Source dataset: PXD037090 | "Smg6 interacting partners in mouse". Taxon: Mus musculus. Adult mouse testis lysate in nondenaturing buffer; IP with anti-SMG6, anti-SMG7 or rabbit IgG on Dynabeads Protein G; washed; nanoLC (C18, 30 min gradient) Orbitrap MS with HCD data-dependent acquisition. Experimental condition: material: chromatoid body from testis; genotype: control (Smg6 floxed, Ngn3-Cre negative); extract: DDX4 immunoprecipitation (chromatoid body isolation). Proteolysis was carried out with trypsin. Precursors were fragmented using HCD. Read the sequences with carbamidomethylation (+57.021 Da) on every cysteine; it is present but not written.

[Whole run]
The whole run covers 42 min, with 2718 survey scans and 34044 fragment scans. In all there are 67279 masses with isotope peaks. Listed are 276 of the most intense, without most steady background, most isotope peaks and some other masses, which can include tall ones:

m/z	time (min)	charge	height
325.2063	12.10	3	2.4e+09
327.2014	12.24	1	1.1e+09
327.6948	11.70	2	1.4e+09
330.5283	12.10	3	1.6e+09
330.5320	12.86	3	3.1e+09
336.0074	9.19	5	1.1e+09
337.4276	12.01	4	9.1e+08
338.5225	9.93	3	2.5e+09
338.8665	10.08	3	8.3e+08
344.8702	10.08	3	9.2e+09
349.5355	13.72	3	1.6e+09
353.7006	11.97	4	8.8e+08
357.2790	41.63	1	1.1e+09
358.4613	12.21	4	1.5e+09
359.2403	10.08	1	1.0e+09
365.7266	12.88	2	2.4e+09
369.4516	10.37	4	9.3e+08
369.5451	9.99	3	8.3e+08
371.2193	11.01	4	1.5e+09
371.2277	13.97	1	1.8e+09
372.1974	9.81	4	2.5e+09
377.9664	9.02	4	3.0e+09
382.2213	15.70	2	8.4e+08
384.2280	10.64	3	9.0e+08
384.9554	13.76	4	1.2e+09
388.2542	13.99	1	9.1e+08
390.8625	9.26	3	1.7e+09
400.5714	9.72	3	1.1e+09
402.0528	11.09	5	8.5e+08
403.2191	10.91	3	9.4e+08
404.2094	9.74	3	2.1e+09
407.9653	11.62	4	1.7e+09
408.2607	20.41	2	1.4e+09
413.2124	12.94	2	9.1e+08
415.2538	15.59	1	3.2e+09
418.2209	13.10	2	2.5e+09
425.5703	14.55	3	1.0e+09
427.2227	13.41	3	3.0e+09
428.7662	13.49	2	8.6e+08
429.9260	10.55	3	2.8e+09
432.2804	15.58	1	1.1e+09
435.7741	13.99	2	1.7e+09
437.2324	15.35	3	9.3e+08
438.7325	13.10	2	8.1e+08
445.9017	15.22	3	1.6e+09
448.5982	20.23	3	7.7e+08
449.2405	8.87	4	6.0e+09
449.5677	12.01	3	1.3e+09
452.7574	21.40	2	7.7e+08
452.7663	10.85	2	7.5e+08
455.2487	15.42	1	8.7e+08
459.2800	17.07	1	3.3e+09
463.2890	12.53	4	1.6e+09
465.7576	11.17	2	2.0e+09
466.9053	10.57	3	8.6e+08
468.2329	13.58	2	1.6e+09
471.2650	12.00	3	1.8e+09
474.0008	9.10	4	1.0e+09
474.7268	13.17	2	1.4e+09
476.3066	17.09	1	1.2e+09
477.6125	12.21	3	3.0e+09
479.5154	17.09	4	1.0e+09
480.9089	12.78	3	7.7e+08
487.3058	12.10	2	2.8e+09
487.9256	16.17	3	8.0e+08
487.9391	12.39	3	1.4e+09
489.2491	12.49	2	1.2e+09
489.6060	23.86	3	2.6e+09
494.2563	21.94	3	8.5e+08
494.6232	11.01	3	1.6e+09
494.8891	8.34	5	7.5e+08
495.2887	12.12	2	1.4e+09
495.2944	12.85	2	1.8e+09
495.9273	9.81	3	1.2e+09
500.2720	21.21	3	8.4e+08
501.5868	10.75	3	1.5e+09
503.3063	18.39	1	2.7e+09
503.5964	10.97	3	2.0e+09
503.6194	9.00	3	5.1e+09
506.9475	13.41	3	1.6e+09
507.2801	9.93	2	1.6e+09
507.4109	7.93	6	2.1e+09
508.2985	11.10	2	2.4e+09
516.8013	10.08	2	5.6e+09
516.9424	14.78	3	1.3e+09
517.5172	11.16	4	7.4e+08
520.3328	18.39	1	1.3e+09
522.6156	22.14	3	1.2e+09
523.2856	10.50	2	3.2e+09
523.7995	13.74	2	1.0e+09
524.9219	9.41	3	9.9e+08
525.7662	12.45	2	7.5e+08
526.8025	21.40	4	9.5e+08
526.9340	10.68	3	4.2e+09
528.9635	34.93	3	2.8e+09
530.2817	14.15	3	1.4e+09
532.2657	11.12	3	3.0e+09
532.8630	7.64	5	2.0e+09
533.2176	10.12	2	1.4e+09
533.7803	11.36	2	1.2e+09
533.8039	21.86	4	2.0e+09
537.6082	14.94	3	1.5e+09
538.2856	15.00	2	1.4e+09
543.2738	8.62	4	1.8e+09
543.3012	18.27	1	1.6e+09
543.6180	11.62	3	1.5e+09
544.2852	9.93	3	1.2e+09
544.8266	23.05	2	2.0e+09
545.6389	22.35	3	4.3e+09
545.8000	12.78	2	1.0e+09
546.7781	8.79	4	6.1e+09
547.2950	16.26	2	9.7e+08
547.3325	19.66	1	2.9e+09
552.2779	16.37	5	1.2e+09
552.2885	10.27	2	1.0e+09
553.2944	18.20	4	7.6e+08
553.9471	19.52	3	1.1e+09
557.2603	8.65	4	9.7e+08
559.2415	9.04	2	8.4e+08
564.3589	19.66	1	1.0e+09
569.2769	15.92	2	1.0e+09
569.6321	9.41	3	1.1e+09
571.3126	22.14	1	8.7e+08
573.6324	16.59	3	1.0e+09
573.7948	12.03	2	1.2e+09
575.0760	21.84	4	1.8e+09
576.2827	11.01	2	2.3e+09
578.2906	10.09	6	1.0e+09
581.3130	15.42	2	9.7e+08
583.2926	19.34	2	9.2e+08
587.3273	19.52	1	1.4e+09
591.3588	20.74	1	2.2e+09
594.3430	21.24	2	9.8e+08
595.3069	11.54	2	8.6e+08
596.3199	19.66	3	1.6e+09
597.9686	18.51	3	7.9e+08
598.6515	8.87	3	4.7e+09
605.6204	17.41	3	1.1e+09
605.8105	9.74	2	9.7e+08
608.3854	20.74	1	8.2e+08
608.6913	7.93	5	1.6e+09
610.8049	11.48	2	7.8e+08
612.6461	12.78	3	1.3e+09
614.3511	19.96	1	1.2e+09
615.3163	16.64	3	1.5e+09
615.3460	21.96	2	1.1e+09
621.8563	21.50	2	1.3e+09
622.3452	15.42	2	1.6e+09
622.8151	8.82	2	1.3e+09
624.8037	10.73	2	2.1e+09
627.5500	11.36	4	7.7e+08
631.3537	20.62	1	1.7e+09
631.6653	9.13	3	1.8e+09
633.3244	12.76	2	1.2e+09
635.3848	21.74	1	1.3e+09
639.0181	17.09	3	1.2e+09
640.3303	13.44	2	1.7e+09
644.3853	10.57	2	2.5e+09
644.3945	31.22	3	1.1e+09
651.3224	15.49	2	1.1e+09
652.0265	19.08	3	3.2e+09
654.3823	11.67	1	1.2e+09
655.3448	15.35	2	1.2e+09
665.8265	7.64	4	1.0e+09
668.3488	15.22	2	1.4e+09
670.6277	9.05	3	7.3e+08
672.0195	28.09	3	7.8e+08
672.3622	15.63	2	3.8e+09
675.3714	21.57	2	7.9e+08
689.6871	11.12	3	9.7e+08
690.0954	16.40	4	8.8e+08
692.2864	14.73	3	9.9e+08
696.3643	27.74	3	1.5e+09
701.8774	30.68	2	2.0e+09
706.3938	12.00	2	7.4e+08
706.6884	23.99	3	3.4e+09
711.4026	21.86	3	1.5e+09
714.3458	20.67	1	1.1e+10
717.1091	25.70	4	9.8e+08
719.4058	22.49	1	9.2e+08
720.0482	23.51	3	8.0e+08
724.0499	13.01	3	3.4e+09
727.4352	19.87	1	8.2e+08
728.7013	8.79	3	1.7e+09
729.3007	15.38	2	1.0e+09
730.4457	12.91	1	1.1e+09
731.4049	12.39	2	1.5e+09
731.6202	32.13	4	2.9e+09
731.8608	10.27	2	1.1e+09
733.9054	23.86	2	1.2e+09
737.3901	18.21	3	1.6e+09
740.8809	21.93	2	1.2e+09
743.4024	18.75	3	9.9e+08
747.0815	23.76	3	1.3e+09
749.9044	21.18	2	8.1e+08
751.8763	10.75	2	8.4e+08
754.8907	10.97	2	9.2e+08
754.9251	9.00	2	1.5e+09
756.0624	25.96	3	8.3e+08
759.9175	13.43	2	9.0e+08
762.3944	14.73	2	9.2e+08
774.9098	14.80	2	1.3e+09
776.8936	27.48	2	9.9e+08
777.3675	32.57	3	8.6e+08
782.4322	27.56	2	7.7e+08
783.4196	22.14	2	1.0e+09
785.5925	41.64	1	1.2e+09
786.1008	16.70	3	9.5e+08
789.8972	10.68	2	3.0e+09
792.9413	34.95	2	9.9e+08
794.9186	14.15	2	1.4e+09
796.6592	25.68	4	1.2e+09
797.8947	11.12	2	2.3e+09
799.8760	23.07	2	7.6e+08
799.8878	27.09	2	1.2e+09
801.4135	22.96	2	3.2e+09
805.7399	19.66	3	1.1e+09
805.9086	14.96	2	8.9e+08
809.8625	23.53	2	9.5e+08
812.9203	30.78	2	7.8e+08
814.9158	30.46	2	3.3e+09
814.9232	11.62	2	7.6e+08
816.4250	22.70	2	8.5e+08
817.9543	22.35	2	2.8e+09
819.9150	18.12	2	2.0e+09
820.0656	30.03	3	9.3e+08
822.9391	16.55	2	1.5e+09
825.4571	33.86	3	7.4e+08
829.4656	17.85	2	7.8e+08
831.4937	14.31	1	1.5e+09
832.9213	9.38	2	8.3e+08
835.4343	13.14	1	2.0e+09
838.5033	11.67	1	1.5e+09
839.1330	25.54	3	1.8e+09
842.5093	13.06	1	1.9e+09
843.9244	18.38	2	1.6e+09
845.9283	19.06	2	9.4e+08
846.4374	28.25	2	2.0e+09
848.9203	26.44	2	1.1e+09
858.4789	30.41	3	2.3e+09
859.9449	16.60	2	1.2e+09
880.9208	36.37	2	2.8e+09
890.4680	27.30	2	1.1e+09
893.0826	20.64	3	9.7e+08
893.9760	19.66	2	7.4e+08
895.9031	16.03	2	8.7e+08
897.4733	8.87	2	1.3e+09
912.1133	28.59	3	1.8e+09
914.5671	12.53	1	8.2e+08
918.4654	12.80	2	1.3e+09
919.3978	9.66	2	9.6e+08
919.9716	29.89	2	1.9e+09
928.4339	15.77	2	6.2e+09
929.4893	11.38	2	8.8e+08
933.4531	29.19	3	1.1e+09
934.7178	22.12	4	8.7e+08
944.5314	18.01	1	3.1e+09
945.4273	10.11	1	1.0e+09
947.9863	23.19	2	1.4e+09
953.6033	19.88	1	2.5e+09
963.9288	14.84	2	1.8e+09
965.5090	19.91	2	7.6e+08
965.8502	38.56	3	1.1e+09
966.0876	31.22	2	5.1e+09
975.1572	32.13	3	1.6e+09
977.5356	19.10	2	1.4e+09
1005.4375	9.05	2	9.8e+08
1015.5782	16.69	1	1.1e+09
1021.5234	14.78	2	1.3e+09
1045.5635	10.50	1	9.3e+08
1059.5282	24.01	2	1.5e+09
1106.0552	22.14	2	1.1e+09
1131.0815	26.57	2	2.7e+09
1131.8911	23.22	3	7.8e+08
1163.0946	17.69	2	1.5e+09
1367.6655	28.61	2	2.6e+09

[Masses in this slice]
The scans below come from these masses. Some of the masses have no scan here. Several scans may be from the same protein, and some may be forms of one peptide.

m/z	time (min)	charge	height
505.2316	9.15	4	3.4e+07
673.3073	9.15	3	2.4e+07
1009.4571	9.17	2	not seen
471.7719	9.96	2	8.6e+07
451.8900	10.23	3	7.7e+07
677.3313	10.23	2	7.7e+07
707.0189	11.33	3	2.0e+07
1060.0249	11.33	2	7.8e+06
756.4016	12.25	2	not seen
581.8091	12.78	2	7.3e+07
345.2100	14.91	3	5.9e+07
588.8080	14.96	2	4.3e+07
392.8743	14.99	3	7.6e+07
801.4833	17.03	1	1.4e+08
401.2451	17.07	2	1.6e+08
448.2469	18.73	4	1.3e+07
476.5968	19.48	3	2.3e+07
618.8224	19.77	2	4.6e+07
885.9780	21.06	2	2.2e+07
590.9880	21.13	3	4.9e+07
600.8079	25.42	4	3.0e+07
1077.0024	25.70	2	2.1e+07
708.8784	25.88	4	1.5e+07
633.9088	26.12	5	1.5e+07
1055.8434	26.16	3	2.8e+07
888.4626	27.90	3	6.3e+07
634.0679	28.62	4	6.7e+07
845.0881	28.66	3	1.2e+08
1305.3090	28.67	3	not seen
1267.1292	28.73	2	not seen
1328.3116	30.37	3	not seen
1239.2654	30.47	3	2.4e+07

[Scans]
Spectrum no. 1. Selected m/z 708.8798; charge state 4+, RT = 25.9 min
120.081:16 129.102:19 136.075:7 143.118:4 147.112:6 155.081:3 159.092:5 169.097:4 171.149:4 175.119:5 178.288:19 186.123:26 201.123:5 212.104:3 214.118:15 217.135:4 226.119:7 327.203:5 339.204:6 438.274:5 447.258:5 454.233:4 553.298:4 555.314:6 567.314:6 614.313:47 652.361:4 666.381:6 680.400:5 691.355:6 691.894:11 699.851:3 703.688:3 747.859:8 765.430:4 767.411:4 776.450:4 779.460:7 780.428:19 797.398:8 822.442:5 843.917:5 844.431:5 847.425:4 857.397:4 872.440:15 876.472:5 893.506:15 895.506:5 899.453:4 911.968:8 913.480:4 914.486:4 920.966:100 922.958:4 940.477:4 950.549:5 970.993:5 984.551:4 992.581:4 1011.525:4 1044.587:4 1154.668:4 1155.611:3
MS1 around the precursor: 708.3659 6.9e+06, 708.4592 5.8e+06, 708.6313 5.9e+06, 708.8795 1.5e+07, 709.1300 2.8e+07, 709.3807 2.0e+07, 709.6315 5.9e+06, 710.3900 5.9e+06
What each peak is: y1-H2O = 129.102, y1 = 147.112, int(PG) = 155.081, a2 = 186.123, int(PGG) = 212.104, b2 = 214.118, int(PQ) = 226.119, b3 = 327.203, int(PQL) = 339.204, int(PQLV) = 438.274, int(LDPQ) = 454.233, b5 = 555.314, y19+++ = 614.313, b6 = 652.361, y7 = 776.450, b7 = 780.428, y17++ = 843.917, y18++ = 872.440, b8-NH3 = 876.472, b8 = 893.506, y8-H2O = 895.506, y19-H2O++ = 911.968, y19++ = 920.966, y9 = 984.551, b9 = 992.581, y11 = 1154.668
Proposed peptides:
* NVLLDPQLVPGGGASEMAVAHALTEKSK (0.90)

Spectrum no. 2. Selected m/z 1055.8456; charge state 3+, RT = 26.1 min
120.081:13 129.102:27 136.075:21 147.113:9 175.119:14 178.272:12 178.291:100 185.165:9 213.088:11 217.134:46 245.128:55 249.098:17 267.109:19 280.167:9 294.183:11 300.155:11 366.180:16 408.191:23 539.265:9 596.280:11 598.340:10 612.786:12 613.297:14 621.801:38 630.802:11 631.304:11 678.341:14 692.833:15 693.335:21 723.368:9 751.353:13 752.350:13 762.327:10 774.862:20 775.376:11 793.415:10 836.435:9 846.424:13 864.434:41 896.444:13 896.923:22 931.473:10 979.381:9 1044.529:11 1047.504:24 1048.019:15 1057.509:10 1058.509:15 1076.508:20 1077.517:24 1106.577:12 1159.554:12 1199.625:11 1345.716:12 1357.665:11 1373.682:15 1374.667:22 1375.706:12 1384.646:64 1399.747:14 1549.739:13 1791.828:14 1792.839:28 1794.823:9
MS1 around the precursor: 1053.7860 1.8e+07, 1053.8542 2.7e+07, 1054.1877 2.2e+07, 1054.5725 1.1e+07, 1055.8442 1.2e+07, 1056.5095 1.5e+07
What each peak is: F immonium = 120.081, y1-H2O = 129.102, Y immonium = 136.075, y1 = 147.113, b2-H2O = 249.098, b2 = 267.109, y2 = 294.183, b3 = 366.180, int(PFY) = 408.191, b5-H2O = 596.280, b11-H2O++ = 621.801, b11++ = 630.802, b11++ 13C = 631.304, b12-H2O++ = 678.341, y12++ = 692.833, y12++ 13C = 693.335, b6 = 751.353, b6 13C = 752.350, a7 = 836.435, b7-H2O = 846.424, b7 = 864.434, b9-H2O = 1058.509, b9 = 1076.508, b9 13C = 1077.517, b12 = 1373.682, y12 = 1384.646, y15 = 1791.828, y15 13C = 1792.839
Proposed peptides:
* EHVTFHLPDPSIPFYPEDNQEHAGIFK picked at isotope +1 (0.90)

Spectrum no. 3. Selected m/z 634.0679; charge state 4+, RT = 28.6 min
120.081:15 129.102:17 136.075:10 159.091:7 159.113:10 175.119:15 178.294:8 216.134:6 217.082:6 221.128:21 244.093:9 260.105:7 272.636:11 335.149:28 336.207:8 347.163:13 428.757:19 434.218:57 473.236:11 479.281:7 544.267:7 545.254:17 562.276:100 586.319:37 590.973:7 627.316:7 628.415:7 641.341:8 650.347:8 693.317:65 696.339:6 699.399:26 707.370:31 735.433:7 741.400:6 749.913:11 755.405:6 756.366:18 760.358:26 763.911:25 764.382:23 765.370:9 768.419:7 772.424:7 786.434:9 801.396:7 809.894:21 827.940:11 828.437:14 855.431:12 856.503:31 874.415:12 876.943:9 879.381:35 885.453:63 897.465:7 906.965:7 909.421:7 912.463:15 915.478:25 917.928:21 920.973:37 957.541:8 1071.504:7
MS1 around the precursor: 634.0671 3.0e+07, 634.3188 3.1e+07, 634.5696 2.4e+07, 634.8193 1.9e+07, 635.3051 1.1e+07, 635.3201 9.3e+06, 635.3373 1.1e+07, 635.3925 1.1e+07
What each peak is: y1 = 175.119, int(SK) = 216.134, int(SE) = 217.082, int(QD) = 244.093, int(MQ) = 260.105, y2 = 335.149, y5++ = 347.163, y3 = 434.218, b5 = 473.236, y4-H2O = 544.267, y4-NH3 = 545.254, y4 = 562.276, b6 = 586.319, b12-H2O++ = 641.341, b12++ = 650.347, y5 = 693.317, b7 = 699.399, b13++ = 707.370, b14-NH3++ = 755.405, y12++ = 760.358, b14++ = 763.911, b8-H2O = 768.419, b8 = 786.434, y13++ = 809.894, b15++ = 827.940, b15++ 13C = 828.437, y14++ = 874.415, b16-NH3++ = 876.943, y7 = 879.381, b16++ = 885.453, b9-H2O = 897.465, y15-NH3++ = 909.421, b17-NH3++ = 912.463, b9 = 915.478, y15++ = 917.928, b17++ = 920.973
Proposed peptides:
* GASKEILSEVERNLQDAMQVCR (0.99)

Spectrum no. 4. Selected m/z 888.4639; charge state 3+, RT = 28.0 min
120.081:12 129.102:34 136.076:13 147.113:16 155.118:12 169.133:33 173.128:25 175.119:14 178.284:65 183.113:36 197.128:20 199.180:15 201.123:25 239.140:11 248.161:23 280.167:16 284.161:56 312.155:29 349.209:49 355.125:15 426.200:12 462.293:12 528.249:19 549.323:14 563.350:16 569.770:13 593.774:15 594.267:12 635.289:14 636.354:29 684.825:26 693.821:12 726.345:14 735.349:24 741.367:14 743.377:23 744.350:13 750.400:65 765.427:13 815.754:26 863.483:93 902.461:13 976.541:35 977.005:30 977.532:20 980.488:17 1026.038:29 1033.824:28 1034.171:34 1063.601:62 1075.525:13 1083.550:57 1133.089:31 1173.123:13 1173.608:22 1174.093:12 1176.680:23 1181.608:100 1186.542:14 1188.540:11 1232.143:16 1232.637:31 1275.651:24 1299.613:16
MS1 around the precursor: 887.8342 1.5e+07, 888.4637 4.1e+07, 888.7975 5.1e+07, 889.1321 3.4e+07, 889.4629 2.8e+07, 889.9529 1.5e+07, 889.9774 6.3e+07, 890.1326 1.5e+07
What each peak is: y1-H2O = 129.102, y1 = 147.113, int(PV-CO) = 169.133, a2 = 173.128, b2-H2O = 183.113, int(PV) = 197.128, b2 = 201.123, y2 = 248.161, b3-H2O = 284.161, int(PVD) = 312.155, y3 = 349.209, y4 = 462.293, y5 = 549.323, y6 = 636.354, b13-H2O++ = 735.349, b13++ = 744.350, y7 = 750.400, y8 = 863.483, y18++ = 1026.038, y10 = 1063.601, y19++ = 1083.550, y20++ = 1133.089, y11 = 1176.680, y21++ = 1181.608, y22++ = 1232.143, y22++ 13C = 1232.637, y23++ = 1275.651
Proposed peptides:
* ISTPVDVNNREMMLSIINSSITTK (0.99)

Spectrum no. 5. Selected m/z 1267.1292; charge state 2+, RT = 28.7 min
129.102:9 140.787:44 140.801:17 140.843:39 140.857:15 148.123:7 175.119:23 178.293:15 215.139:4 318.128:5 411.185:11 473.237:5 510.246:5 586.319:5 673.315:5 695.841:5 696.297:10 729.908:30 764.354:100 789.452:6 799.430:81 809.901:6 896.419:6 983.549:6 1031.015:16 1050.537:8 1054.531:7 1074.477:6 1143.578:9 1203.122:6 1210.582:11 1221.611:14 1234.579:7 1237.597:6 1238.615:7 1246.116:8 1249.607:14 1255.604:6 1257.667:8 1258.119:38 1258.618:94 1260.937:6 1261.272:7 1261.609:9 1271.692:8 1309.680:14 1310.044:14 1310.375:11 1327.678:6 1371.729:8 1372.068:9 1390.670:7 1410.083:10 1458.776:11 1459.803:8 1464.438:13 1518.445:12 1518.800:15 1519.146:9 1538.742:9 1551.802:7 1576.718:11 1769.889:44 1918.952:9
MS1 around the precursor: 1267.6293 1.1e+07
The same neutral mass as scan 3, at another charge and at about the same time. Shared peaks include that scan's b5, b6, y1 and y13++.
What each peak is: y1 = 175.119, y2-NH3 = 318.128, b5 = 473.237, b6 = 586.319, y11++ = 695.841, y6 = 764.354, y13++ = 809.901, y17++ = 1031.015, b19++ = 1050.537, b11 = 1143.578, y20++ = 1203.122, y10 = 1234.579, y21++ = 1238.615, precursor-H2O++ = 1258.119, precursor-NH3++ = 1258.618, y11 = 1390.670, b16 = 1769.889
Proposed peptides:
* GASKEILSEVERNLQDAMQVCR (0.90)

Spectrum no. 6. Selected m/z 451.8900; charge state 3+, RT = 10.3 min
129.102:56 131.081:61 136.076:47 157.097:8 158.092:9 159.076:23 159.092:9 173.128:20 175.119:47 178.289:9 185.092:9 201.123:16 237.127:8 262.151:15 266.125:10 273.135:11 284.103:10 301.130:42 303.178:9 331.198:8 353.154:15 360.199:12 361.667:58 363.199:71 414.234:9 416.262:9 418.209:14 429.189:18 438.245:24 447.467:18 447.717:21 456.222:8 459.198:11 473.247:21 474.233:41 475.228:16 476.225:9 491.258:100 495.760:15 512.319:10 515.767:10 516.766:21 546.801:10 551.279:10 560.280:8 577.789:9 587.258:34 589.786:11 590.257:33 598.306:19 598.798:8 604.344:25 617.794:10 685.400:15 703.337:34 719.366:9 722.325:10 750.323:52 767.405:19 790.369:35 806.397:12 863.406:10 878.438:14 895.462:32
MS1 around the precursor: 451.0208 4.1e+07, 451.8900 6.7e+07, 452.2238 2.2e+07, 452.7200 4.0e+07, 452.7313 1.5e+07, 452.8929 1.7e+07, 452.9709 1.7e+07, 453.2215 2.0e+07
What each peak is: a2 = 131.081, Y immonium = 136.076, y1-NH3 = 158.092, b2 = 159.076, y1 = 175.119, y4-H2O++ = 237.127, y2 = 262.151, int(HQ) = 266.125, int(YH-CO) = 273.135, int(YH) = 301.130, y3 = 363.199, int(YHQ) = 429.189, b4 = 459.198, y4-H2O = 473.247, y4-NH3 = 474.233, y4 = 491.258, y8++ = 516.766, b5 = 587.258, y9-NH3++ = 589.786, y5 = 604.344, a6 = 722.325, b6 = 750.323, y6 = 767.405, b7 = 863.406, y7-NH3 = 878.438, y7 = 895.462
Proposed peptides:
* SAYHQYLQTSR (0.99)

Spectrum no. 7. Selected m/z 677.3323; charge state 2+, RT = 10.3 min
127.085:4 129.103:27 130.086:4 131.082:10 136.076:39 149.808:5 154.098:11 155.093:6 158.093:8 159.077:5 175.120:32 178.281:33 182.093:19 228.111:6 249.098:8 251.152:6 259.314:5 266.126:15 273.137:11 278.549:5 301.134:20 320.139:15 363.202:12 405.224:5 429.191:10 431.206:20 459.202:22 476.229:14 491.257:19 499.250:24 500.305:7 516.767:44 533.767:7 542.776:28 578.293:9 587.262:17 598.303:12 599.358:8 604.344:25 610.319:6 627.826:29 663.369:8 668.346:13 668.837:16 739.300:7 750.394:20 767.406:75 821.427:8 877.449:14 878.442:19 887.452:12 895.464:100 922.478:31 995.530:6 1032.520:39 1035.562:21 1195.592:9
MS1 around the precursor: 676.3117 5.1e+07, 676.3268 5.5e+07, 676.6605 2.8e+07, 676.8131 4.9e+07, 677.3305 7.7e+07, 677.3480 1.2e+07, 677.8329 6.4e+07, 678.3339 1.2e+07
Same neutral mass as scan 6, in a different charge state and at about the same time. Recurring here: scan 6's b5, y1, y3, y4, y5, y6, y7 and y8++.
What each peak is: a2 = 131.082, Y immonium = 136.076, y1-NH3 = 158.093, b2 = 159.077, y1 = 175.120, int(HQ) = 266.126, int(YH-CO) = 273.137, int(YH) = 301.134, y3 = 363.202, int(YHQ) = 429.191, a4 = 431.206, b4 = 459.202, y4 = 491.257, y8++ = 516.767, b5 = 587.262, y9++ = 598.303, y5 = 604.344, y6-NH3 = 750.394, y6 = 767.406, y7-H2O = 877.449, y7-NH3 = 878.442, y7 = 895.464, y8 = 1032.520, y9 = 1195.592
Proposed peptides:
* SAYHQYLQTSR (0.99)

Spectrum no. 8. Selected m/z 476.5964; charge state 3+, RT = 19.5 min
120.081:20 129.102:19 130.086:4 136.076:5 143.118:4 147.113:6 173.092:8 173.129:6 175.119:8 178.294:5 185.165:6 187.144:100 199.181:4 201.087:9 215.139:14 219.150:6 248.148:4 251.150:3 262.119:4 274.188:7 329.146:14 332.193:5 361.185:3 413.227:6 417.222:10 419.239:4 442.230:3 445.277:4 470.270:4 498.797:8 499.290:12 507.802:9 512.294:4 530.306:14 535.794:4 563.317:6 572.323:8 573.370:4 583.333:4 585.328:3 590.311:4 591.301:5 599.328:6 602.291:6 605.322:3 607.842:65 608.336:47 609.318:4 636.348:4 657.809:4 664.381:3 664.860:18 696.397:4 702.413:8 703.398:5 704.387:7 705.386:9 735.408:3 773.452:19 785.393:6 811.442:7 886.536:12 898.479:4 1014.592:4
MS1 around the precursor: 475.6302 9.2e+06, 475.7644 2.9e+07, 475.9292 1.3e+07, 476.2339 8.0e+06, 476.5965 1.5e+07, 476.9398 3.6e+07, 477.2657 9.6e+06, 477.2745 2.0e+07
What each peak is: y1 = 175.119, a2 = 185.165, y3 = 417.222, y4-H2O = 512.294, y4 = 530.306, y10++ = 664.860, b6 = 785.393, b7 = 898.479
Proposed peptides:
* VLDRDWLLQNR (0.90)
Further peaks fit a co-eluting peptide: TIAEQLAEKINAK, charge 3, m/z 476.94; its peaks: y1 = 147.113, b2 = 215.139, y3 = 332.193, y4 = 445.277, y5 = 573.370, y6 = 702.413, y7 = 773.452, y8 = 886.536, y9 = 1014.592

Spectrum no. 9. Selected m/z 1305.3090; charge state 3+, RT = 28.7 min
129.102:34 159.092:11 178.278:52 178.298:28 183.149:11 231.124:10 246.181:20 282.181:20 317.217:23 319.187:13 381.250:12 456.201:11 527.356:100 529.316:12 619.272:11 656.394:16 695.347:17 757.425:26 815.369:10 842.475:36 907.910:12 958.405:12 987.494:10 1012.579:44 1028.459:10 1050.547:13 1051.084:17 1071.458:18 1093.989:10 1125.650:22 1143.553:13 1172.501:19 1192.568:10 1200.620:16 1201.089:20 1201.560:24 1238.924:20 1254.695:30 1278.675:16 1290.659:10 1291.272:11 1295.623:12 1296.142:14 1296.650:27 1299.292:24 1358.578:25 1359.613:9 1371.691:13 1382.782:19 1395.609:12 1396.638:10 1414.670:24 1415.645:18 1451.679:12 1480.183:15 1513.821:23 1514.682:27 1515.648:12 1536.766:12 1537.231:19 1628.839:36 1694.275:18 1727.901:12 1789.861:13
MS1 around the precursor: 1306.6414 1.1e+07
What each peak is: y1-H2O = 129.102, W immonium = 159.092, y2 = 246.181, int(PLA) = 282.181, y3 = 317.217, b3-H2O = 319.187, int(PLAV) = 381.250, y5 = 527.356, y6 = 656.394, b6 = 695.347, y13++ = 757.425, y7 = 842.475, b16++ = 907.910, b17++ = 958.405, y9 = 1012.579, b19-H2O++ = 1028.459, b9 = 1071.458, b20++ = 1093.989, y10 = 1125.650, b10 = 1172.501, y22++ = 1200.620, y33+++ = 1238.924, y11 = 1254.695, y24++ = 1278.675, precursor-H2O+++ = 1299.292, b11 = 1358.578, y25++ = 1371.691, y12 = 1382.782, b26++ = 1451.679, b27++ = 1480.183, y13 = 1513.821, b13 = 1514.682, y14 = 1628.839, b30++ = 1694.275
Proposed peptides:
* AKHTQESCETWGVNGETGTLVDMKELGIWEPLAVK (0.99)

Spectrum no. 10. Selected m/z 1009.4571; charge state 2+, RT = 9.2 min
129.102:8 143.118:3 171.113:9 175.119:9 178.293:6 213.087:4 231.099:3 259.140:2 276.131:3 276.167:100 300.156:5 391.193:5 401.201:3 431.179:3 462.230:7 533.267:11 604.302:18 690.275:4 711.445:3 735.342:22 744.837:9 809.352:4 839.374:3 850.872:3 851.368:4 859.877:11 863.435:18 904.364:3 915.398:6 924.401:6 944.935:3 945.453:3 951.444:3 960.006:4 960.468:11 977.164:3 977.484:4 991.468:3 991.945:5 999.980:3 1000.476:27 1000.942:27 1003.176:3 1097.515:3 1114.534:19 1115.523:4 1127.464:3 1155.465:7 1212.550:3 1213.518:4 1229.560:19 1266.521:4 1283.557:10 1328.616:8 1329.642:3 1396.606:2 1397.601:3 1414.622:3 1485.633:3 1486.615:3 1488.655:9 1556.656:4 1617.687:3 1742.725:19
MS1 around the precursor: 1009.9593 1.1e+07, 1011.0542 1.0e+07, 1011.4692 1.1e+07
What each peak is: a2 = 143.118, b2 = 171.113, y1 = 175.119, int(ET-H2O) = 213.087, int(ET) = 231.099, y2-NH3 = 259.140, y2 = 276.167, b3 = 300.156, y3 = 391.193, b4 = 401.201, y4 = 462.230, y5 = 533.267, y6 = 604.302, b6 = 690.275, y7 = 735.342, y13++ = 744.837, y14++ = 809.352, y15-H2O++ = 850.872, y15-NH3++ = 851.368, y15++ = 859.877, y8 = 863.435, b8 = 904.364, y16-H2O++ = 915.398, y16++ = 924.401, y9 = 1000.476, precursor-NH3++ = 1000.942, y10-NH3 = 1097.515, y10 = 1114.534, b10 = 1155.465, y11-NH3 = 1212.550, y11 = 1229.560, b11-NH3 = 1266.521, b11 = 1283.557, y12 = 1328.616, b12-H2O = 1396.606, b12-NH3 = 1397.601, b12 = 1414.622, b13 = 1485.633, y13 = 1488.655, b14 = 1556.656, y14 = 1617.687, b16 = 1742.725
Proposed peptides:
* VAETECVDNHKMAAADTR (0.99)

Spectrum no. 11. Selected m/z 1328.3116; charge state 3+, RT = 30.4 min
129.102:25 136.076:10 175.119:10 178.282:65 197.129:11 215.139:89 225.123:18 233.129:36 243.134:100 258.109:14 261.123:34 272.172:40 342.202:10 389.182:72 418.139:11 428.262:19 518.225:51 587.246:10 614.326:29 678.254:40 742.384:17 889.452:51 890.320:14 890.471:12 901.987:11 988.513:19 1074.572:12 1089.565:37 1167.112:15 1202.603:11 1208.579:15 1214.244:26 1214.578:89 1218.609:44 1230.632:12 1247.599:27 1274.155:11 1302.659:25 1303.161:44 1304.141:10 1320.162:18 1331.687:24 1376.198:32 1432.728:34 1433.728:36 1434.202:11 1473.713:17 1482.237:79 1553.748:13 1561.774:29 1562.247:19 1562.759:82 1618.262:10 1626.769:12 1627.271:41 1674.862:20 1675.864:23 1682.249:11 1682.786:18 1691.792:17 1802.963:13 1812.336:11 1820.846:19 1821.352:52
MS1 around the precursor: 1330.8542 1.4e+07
What each peak is: Y immonium = 136.076, y1 = 175.119, int(VP) = 197.129, a2 = 215.139, b2-H2O = 225.123, int(PY-CO) = 233.129, b2 = 243.134, int(QE) = 258.109, int(PY) = 261.123, y2 = 272.172, b3 = 342.202, int(PYQ) = 389.182, int(QEC) = 418.139, y4 = 428.262, int(PYQE) = 518.225, y6 = 614.326, int(PYQEC) = 678.254, y7 = 742.384, y8 = 889.452, y16++ = 901.987, y9 = 988.513, y10 = 1089.565, y34+++ = 1214.244, y34+++ 13C = 1214.578, y11 = 1218.609, y24++ = 1230.632, y25++ = 1274.155, y26++ = 1302.659, y26++ 13C = 1303.161, y12 = 1331.687, y27++ = 1376.198, y13 = 1432.728, y28++ = 1433.728, y29-NH3++ = 1473.713, y29++ = 1482.237, y30-NH3++ = 1553.748, y14 = 1561.774, y30++ = 1562.247, y30++ 13C = 1562.759, y31-NH3++ = 1618.262, y31++ = 1626.769, y31++ 13C = 1627.271, y15 = 1674.862, y15 13C = 1675.864, y16 = 1802.963, y34-NH3++ = 1812.336, y34++ = 1820.846, y34++ 13C = 1821.352
Proposed peptides:
* EIVPYQECPDFGSGAGQSASVKLETLETVFQGEGVPR picked at isotope +1 (0.98)

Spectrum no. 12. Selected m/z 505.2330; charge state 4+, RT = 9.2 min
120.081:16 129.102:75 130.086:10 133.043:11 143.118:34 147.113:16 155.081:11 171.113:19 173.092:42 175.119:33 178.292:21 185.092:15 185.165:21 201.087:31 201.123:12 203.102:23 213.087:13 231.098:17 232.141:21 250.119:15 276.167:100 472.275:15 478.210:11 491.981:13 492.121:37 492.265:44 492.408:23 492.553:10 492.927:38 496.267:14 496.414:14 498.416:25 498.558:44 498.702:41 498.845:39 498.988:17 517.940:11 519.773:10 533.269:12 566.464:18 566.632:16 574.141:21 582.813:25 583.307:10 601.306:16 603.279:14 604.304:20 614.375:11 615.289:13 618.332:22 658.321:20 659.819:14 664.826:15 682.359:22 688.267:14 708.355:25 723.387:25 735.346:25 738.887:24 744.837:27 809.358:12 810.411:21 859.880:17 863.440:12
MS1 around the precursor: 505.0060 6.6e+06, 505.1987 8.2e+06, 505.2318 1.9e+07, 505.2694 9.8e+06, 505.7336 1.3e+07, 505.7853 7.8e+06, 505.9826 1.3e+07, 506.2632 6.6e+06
The same neutral mass as scan 10, at another charge and at about the same time. The peaks in common include scan 10's y2, y5, y6, y7, y8, y13++, y14++ and y15++.
What each peak is: C(cam) immonium = 133.043, a2 = 143.118, b2 = 171.113, y1 = 175.119, y2 = 276.167, y5 = 533.269, y6 = 604.304, y11++ = 615.289, y12++ = 664.826, y7 = 735.346, y13++ = 744.837, y14++ = 809.358, y15++ = 859.880, y8 = 863.440
Proposed peptides:
* VAETECVDNHKMAAADTR (0.99)

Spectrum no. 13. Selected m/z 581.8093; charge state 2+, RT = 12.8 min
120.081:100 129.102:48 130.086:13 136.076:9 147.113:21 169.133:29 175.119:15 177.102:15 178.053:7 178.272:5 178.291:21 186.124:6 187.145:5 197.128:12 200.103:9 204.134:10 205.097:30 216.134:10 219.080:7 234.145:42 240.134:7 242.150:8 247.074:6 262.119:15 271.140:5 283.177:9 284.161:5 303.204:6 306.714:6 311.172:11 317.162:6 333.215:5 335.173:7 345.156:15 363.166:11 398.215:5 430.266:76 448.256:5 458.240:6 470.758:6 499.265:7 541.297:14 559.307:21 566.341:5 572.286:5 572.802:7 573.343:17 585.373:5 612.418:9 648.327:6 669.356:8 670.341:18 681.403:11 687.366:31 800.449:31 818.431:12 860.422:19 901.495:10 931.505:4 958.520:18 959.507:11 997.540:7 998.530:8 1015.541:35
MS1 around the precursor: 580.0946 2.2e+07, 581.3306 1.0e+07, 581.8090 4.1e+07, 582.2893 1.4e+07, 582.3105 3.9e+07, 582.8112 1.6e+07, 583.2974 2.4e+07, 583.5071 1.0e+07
What each peak is: F immonium = 120.081, y1-H2O = 129.102, y1-NH3 = 130.086, y1 = 147.113, int(PV-CO) = 169.133, a2 = 177.102, int(PV) = 197.128, b2 = 205.097, y2-H2O = 216.134, y2 = 234.145, int(LQ) = 242.150, b3 = 262.119, int(PVS) = 284.161, y3 = 333.215, a4 = 335.173, b4-H2O = 345.156, b4 = 363.166, y4 = 430.266, b5-H2O = 458.240, y9-H2O++ = 470.758, y10-H2O++ = 499.265, y5-H2O = 541.297, y5 = 559.307, precursor-H2O++ = 572.802, y6-H2O = 669.356, y6-NH3 = 670.341, y6 = 687.366, y7 = 800.449, y8 = 901.495, y9 = 958.520, y10 = 1015.541
Proposed peptides:
* FGGTLQEPVSK (0.99)

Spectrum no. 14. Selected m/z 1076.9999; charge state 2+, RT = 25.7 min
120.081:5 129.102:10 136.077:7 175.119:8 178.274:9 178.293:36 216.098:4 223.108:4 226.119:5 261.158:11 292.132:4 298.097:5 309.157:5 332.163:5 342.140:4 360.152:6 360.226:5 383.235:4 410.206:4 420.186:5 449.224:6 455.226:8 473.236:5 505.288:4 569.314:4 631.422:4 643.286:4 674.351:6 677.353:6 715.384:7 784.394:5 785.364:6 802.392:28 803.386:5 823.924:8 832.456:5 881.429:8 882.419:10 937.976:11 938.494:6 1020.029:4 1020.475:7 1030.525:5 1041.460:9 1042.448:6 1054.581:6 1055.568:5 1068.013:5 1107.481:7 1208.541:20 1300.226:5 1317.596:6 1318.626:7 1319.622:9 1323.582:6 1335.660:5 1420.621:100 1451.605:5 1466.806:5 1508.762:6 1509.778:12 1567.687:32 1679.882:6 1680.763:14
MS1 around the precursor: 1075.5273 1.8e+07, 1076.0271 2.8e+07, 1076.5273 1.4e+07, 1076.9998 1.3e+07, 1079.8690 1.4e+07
What each peak is: F immonium = 120.081, y1 = 175.119, int(SQ) = 216.098, int(LF) = 261.158, b4-H2O = 342.140, b4 = 360.152, b5-H2O = 455.226, b5 = 473.236, b7-H2O = 715.384, y7-NH3 = 785.364, y7 = 802.392, y10 = 1107.481, y11 = 1208.541, y12 = 1323.582, y13 = 1420.621, y14 = 1567.687, y15 = 1680.763
Proposed peptides:
* GSQSLLFPDTSSMPGLACER (0.99)

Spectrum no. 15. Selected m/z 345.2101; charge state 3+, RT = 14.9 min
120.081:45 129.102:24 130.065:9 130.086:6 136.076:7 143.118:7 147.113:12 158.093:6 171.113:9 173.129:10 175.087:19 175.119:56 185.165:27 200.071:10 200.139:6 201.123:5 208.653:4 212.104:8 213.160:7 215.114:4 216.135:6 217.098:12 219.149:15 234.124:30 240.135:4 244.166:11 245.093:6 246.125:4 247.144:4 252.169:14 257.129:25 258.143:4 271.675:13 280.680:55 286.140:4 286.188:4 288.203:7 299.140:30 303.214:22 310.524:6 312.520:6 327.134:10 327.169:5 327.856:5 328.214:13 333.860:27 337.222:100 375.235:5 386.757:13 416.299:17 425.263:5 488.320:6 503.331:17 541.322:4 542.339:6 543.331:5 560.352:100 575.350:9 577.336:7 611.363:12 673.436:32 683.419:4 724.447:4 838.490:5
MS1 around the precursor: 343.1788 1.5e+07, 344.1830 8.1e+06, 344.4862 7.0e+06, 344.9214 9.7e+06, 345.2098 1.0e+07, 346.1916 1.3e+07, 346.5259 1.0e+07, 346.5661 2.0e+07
What each peak is: F immonium = 120.081, int(LG-CO) = 143.118, y1-NH3 = 158.093, int(LG) = 171.113, int(SI-CO) = 173.129, y1 = 175.119, int(VL-CO) = 185.165, y3-NH3++ = 200.139, int(SI) = 201.123, y3++ = 208.653, int(VL) = 213.160, int(FV-CO) = 219.149, a2 = 234.124, b2-NH3 = 245.093, int(FV) = 247.144, y4++ = 252.169, y5-H2O++ = 271.675, y5++ = 280.680, y2-NH3 = 286.188, y2 = 303.214, y6-H2O++ = 328.214, y6++ = 337.222, y7++ = 386.757, y3 = 416.299, y4 = 503.331, y5-H2O = 542.339, y5-NH3 = 543.331, y5 = 560.352, y6 = 673.436
Proposed peptides:
* NFVLGSIKR (0.99)

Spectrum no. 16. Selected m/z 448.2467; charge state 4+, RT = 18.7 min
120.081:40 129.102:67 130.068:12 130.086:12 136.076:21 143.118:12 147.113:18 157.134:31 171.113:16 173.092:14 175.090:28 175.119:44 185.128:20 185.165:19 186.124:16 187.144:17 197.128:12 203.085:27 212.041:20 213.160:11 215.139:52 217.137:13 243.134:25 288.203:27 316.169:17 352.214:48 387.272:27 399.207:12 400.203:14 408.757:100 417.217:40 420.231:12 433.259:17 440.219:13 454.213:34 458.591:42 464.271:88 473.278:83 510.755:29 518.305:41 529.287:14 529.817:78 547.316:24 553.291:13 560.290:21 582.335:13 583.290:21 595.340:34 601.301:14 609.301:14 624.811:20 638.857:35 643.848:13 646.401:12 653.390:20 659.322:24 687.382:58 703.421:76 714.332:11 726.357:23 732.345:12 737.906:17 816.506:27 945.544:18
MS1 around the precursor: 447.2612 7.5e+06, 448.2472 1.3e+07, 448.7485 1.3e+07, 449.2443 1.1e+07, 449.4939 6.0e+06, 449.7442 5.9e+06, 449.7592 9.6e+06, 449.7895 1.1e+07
What each peak is: int(IG-CO) = 143.118, int(AL-CO) = 157.134, int(IG) = 171.113, a2 = 175.090, y1 = 175.119, int(AL) = 185.128, int(GK) = 186.124, int(LT-CO) = 187.144, int(LT-H2O) = 197.128, b2 = 203.085, int(LT) = 215.139, int(LE) = 243.134, b3 = 316.169, y6++ = 352.214, b4-H2O = 399.207, y7++ = 408.757, b4 = 417.217, y12+++ = 458.591, y8-H2O++ = 464.271, y8++ = 473.278, y4 = 518.305, y9++ = 529.817, b6-H2O = 583.290, y10++ = 595.340, b6 = 601.301, y11++ = 638.857, y5 = 646.401, y12++ = 687.382, y6 = 703.421, b7-H2O = 714.332, b7 = 732.345, y13++ = 737.906, y7 = 816.506, y8 = 945.544
Proposed peptides:
* MALTPSMLEIGKTNKR (0.99)

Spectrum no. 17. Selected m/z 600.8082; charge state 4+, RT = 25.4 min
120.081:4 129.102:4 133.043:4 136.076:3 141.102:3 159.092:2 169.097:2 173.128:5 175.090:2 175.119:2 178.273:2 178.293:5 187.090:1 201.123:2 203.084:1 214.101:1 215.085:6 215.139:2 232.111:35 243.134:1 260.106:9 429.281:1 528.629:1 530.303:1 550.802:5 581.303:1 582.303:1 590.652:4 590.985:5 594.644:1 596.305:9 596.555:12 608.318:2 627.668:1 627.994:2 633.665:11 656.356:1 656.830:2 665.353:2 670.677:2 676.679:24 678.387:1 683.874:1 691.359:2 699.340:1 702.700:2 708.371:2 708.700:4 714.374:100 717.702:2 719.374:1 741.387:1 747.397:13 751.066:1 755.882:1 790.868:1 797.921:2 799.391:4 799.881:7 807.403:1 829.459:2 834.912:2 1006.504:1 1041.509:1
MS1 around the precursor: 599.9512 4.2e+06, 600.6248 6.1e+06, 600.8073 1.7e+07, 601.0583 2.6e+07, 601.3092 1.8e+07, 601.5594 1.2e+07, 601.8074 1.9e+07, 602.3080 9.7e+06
What each peak is: a1 = 133.043, W immonium = 159.092, y1 = 175.119, int(LE-CO) = 215.139, a2 = 232.111, int(LE) = 243.134, b2 = 260.106, y12+++ = 528.629, y4 = 530.303, y8++ = 550.802, y14+++ = 590.652, y14+++ 13C = 590.985, precursor-H2O++++ = 596.305, precursor-NH3++++ = 596.555, y9++ = 608.318, y15+++ = 633.665, y16+++ = 676.679, y17+++ = 714.374, y18+++ = 747.397
Proposed peptides:
* CVLEEGERVLDRDWLLQNR (0.99)

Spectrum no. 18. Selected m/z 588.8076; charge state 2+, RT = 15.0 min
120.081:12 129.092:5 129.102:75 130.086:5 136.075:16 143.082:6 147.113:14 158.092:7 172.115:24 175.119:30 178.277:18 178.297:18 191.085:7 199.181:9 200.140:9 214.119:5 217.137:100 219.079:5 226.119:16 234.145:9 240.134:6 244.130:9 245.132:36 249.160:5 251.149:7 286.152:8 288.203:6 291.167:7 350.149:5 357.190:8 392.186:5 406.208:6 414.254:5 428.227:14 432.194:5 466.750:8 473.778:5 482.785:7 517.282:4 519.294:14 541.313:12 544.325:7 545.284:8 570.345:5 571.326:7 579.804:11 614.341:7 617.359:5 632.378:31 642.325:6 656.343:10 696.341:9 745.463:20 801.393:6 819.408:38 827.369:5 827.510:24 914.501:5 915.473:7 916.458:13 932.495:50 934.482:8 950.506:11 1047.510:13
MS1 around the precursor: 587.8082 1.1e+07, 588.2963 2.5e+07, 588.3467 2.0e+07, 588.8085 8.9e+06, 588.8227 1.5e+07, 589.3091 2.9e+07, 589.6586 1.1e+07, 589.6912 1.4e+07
What each peak is: y1-H2O = 129.102, y1-NH3 = 130.086, Y immonium = 136.075, y1 = 147.113, a2 = 217.137, y2 = 234.145, b2 = 245.132, y3 = 291.167, int(IYD) = 392.186, y4 = 428.227, y8++ = 466.750, y5 = 541.313, precursor-H2O++ = 579.804, y6 = 656.343, y7-H2O = 801.393, y7 = 819.408, y8-NH3 = 915.473, y8 = 932.495
Proposed peptides:
* MIIYDLHGSK (0.99)
Further peaks fit a co-eluting peptide: GMDKILLSSGR, charge 2, m/z 588.82; its peaks: y1 = 175.119, y4 = 406.208, b4 = 432.194, y5 = 519.294, y6 = 632.378, y7 = 745.463

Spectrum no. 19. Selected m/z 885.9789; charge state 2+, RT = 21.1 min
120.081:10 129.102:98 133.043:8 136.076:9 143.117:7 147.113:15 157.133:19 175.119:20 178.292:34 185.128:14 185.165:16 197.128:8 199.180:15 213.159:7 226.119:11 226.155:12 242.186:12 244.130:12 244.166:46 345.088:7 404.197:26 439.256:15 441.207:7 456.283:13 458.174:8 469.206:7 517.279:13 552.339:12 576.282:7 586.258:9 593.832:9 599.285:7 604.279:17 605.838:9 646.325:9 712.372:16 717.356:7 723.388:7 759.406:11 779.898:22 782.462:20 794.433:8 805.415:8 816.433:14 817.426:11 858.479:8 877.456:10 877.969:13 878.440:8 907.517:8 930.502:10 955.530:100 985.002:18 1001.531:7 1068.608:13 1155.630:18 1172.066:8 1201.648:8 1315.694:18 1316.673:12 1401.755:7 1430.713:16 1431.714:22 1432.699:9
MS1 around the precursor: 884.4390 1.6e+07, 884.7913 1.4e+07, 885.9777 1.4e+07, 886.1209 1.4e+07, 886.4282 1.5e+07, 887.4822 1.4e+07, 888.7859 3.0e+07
What each peak is: y1-H2O = 129.102, C(cam) immonium = 133.043, y1 = 147.113, a2 = 185.165, int(PV) = 197.128, b2 = 213.159, y2-H2O = 226.155, int(LK) = 242.186, int(KD) = 244.130, y2 = 244.166, y3 = 404.197, b4-NH3 = 439.256, b4 = 456.283, y4 = 517.279, int(PVIEL) = 552.339, b5-NH3 = 599.285, y5 = 646.325, int(PVIELC) = 712.372, y6 = 759.406, y13++ = 779.898, b7 = 816.433, y7 = 858.479, precursor-NH3++ = 877.456, y8 = 955.530, y9 = 1068.608, y10 = 1155.630, y11 = 1315.694, y12 = 1430.713, y12 13C = 1431.714
Proposed peptides:
* VLKDCSIPVIELCPK (0.99)

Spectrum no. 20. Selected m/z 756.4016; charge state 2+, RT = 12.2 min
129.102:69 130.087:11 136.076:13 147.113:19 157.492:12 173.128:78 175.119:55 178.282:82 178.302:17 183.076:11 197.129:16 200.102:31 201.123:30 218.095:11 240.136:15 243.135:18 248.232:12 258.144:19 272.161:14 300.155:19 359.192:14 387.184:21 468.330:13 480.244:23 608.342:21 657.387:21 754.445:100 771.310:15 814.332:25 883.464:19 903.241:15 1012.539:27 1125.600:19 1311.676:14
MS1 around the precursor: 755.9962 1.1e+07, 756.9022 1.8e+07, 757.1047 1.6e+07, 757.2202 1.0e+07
What each peak is: y1-H2O = 129.102, y1-NH3 = 130.087, y1 = 147.113, a2 = 173.128, b2 = 201.123, b3-H2O = 240.136, int(EI) = 243.135, b3 = 258.144, int(IGE) = 300.155, a4 = 359.192, b4 = 387.184, int(PPGEV) = 480.244, int(PPGEVK) = 608.342, y6 = 657.387, y7 = 754.445, y9 = 1012.539, y10 = 1125.600, y12 = 1311.676
Proposed peptides:
* SIGEIEEPPGEVKK (0.99)

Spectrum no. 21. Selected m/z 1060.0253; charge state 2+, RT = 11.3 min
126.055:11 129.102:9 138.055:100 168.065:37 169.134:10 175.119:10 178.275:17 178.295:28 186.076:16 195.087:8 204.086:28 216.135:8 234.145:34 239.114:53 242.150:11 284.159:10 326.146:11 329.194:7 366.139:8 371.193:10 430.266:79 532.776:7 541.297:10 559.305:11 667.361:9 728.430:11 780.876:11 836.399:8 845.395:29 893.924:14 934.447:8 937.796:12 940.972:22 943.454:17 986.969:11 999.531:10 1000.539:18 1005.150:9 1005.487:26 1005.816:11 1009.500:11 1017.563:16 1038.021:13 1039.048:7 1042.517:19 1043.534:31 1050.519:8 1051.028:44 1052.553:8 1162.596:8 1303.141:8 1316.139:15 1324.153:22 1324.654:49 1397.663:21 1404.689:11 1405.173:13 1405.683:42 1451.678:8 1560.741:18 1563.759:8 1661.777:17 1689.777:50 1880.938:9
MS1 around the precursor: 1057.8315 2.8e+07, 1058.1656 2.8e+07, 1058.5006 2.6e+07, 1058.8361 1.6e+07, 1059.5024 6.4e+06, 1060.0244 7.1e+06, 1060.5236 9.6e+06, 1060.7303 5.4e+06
Relative to scan 13, this peptide measures about 956.43 Da heavier. Shared peaks include that scan's y2, y4 and y5.
What each peak is: y1-H2O = 129.102, y2-H2O = 216.135, y2 = 234.145, b2 = 239.114, int(PVS) = 284.159, b3 = 326.146, int(LQE) = 371.193, y4 = 430.266, y5-H2O = 541.297, y5 = 559.305, b15++ = 780.876, b16++ = 845.395, b17++ = 893.924, b18-H2O++ = 934.447, y18++ = 940.972, b18++ = 943.454, b19++ = 986.969, y19++ = 1009.500, precursor-H2O++ = 1051.028, y11 = 1162.596, b15 = 1560.741, a16 = 1661.777, b16 = 1689.777, y18 = 1880.938
Proposed peptides:
* THSSETGTRFGGTLQEPVSK (0.90)

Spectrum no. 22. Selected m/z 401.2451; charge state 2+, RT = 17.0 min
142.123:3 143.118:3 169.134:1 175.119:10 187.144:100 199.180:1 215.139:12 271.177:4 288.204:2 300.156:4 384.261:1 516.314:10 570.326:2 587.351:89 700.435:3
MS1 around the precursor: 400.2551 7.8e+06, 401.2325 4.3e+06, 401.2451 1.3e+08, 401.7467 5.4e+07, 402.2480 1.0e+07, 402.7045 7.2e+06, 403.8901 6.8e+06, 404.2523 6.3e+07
What each peak is: y1 = 175.119, a2 = 187.144, b2 = 215.139, y2-NH3 = 271.177, y2 = 288.204, int(IAD) = 300.156, y3-NH3 = 384.261, y4 = 516.314, y5-NH3 = 570.326, y5 = 587.351, y6 = 700.435
Proposed peptides:
* TIADIIR (0.90)

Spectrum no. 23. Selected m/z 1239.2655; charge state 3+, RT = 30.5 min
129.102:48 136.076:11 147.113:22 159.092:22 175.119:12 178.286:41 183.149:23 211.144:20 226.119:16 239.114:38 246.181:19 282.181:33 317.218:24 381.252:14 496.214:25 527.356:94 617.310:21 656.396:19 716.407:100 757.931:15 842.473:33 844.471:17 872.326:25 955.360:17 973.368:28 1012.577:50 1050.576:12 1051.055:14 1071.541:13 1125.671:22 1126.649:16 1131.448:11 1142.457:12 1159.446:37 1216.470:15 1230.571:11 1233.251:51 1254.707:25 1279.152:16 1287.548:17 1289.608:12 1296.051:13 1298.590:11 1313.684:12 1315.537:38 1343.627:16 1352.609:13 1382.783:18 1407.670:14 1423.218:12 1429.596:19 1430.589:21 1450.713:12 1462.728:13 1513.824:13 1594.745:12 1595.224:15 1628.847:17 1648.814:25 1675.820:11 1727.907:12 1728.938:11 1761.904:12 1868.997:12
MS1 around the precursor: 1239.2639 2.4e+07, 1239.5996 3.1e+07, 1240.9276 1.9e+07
What each peak is: y1-H2O = 129.102, y1 = 147.113, W immonium = 159.092, int(PL-CO) = 183.149, int(PL) = 211.144, b2 = 239.114, y2 = 246.181, int(PLA) = 282.181, y3 = 317.218, int(PLAV) = 381.252, b4 = 496.214, y5 = 527.356, y6 = 656.396, y7 = 842.473, b7 = 872.326, b8-H2O = 955.360, b8 = 973.368, y9 = 1012.577, y19++ = 1050.576, y10 = 1125.671, a9 = 1131.448, b9 = 1159.446, b10 = 1216.470, precursor-NH3+++ = 1233.251, y11 = 1254.707, a11 = 1287.548, b11 = 1315.537, b12 = 1429.596, b12 13C = 1430.589, y13 = 1513.824
Proposed peptides:
* HTQESCETWGVNGETGTLVDMKELGIWEPLAVK picked at isotope +1 (0.60)
* HTQESCETWGVN(deam)GETGTLVDMKELGIWEPLAVK (0.35)

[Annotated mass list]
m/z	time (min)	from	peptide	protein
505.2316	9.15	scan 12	VAETECVDNHKMAAADTR	Crybg3
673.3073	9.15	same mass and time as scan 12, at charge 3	VAETECVDNHKMAAADTR	Crybg3
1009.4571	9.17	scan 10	VAETECVDNHKMAAADTR	Crybg3
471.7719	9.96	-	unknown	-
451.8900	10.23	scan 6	SAYHQYLQTSR	Crybg3
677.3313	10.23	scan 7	SAYHQYLQTSR	Crybg3
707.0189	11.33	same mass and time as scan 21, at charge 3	THSSETGTRFGGTLQEPVSK	Crybg3
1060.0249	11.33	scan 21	THSSETGTRFGGTLQEPVSK	Crybg3
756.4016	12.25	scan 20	SIGEIEEPPGEVKK	Crybg3
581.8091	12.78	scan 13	FGGTLQEPVSK	Crybg3
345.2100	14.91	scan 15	NFVLGSIKR	Crybg3
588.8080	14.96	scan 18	MIIYDLHGSK	Crybg3
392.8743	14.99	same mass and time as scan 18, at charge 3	MIIYDLHGSK	Crybg3
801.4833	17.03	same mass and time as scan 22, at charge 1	TIADIIR	Cct3 (or a close relative)
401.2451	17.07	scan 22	TIADIIR	Cct3 (or a close relative)
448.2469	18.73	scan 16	MALTPSMLEIGKTNKR	Crybg3
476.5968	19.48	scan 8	VLDRDWLLQNR	Crybg3
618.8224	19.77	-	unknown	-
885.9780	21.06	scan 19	VLKDCSIPVIELCPK	Crybg3
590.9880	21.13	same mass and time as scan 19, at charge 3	VLKDCSIPVIELCPK	Crybg3
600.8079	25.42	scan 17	CVLEEGERVLDRDWLLQNR	Crybg3
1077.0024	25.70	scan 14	GSQSLLFPDTSSMPGLACER	Crybg3
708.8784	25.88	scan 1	NVLLDPQLVPGGGASEMAVAHALTEKSK	Cct3
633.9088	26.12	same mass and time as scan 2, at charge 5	EHVTFHLPDPSIPFYPEDNQEHAGIFK picked at isotope +1	Crybg3
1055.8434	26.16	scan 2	EHVTFHLPDPSIPFYPEDNQEHAGIFK picked at isotope +1	Crybg3
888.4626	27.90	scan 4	ISTPVDVNNREMMLSIINSSITTK	Cct3
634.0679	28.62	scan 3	GASKEILSEVERNLQDAMQVCR	Cct3
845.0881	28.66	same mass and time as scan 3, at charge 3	GASKEILSEVERNLQDAMQVCR	Cct3
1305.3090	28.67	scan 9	AKHTQESCETWGVNGETGTLVDMKELGIWEPLAVK	Cct3
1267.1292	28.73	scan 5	GASKEILSEVERNLQDAMQVCR	Cct3
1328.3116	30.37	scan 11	EIVPYQECPDFGSGAGQSASVKLETLETVFQGEGVPR picked at isotope +1	Crybg3
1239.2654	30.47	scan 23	HTQESCETWGVNGETGTLVDMKELGIWEPLAVK picked at isotope +1 (uncertain)	Cct3

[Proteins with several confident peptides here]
- Scans 1, 3, 4, 5, 9, 22 and 23: 6 peptides of T-complex protein 1 subunit gamma (Cct3, P80318). These scans cover residues 32-38, 140-163, 378-427 and 468-502 of its 545 residues. 1 of the peptides could also come from a close relative.
- Scans 2, 6, 7, 8, 10, 11, 12, 13, 14, 15, 16, 17, 18, 19, 20 and 21: 14 peptides of Beta-gamma crystallin domain containing 3 (Crybg3, A0A338P6N4). These scans cover residues 1379-1415, 1435-1452, 1518-1533, 1886-1899, 2005-2024, 2149-2175, 2215-2245, 2277-2286, 2329-2347 and 2353-2376 of its 2952 residues.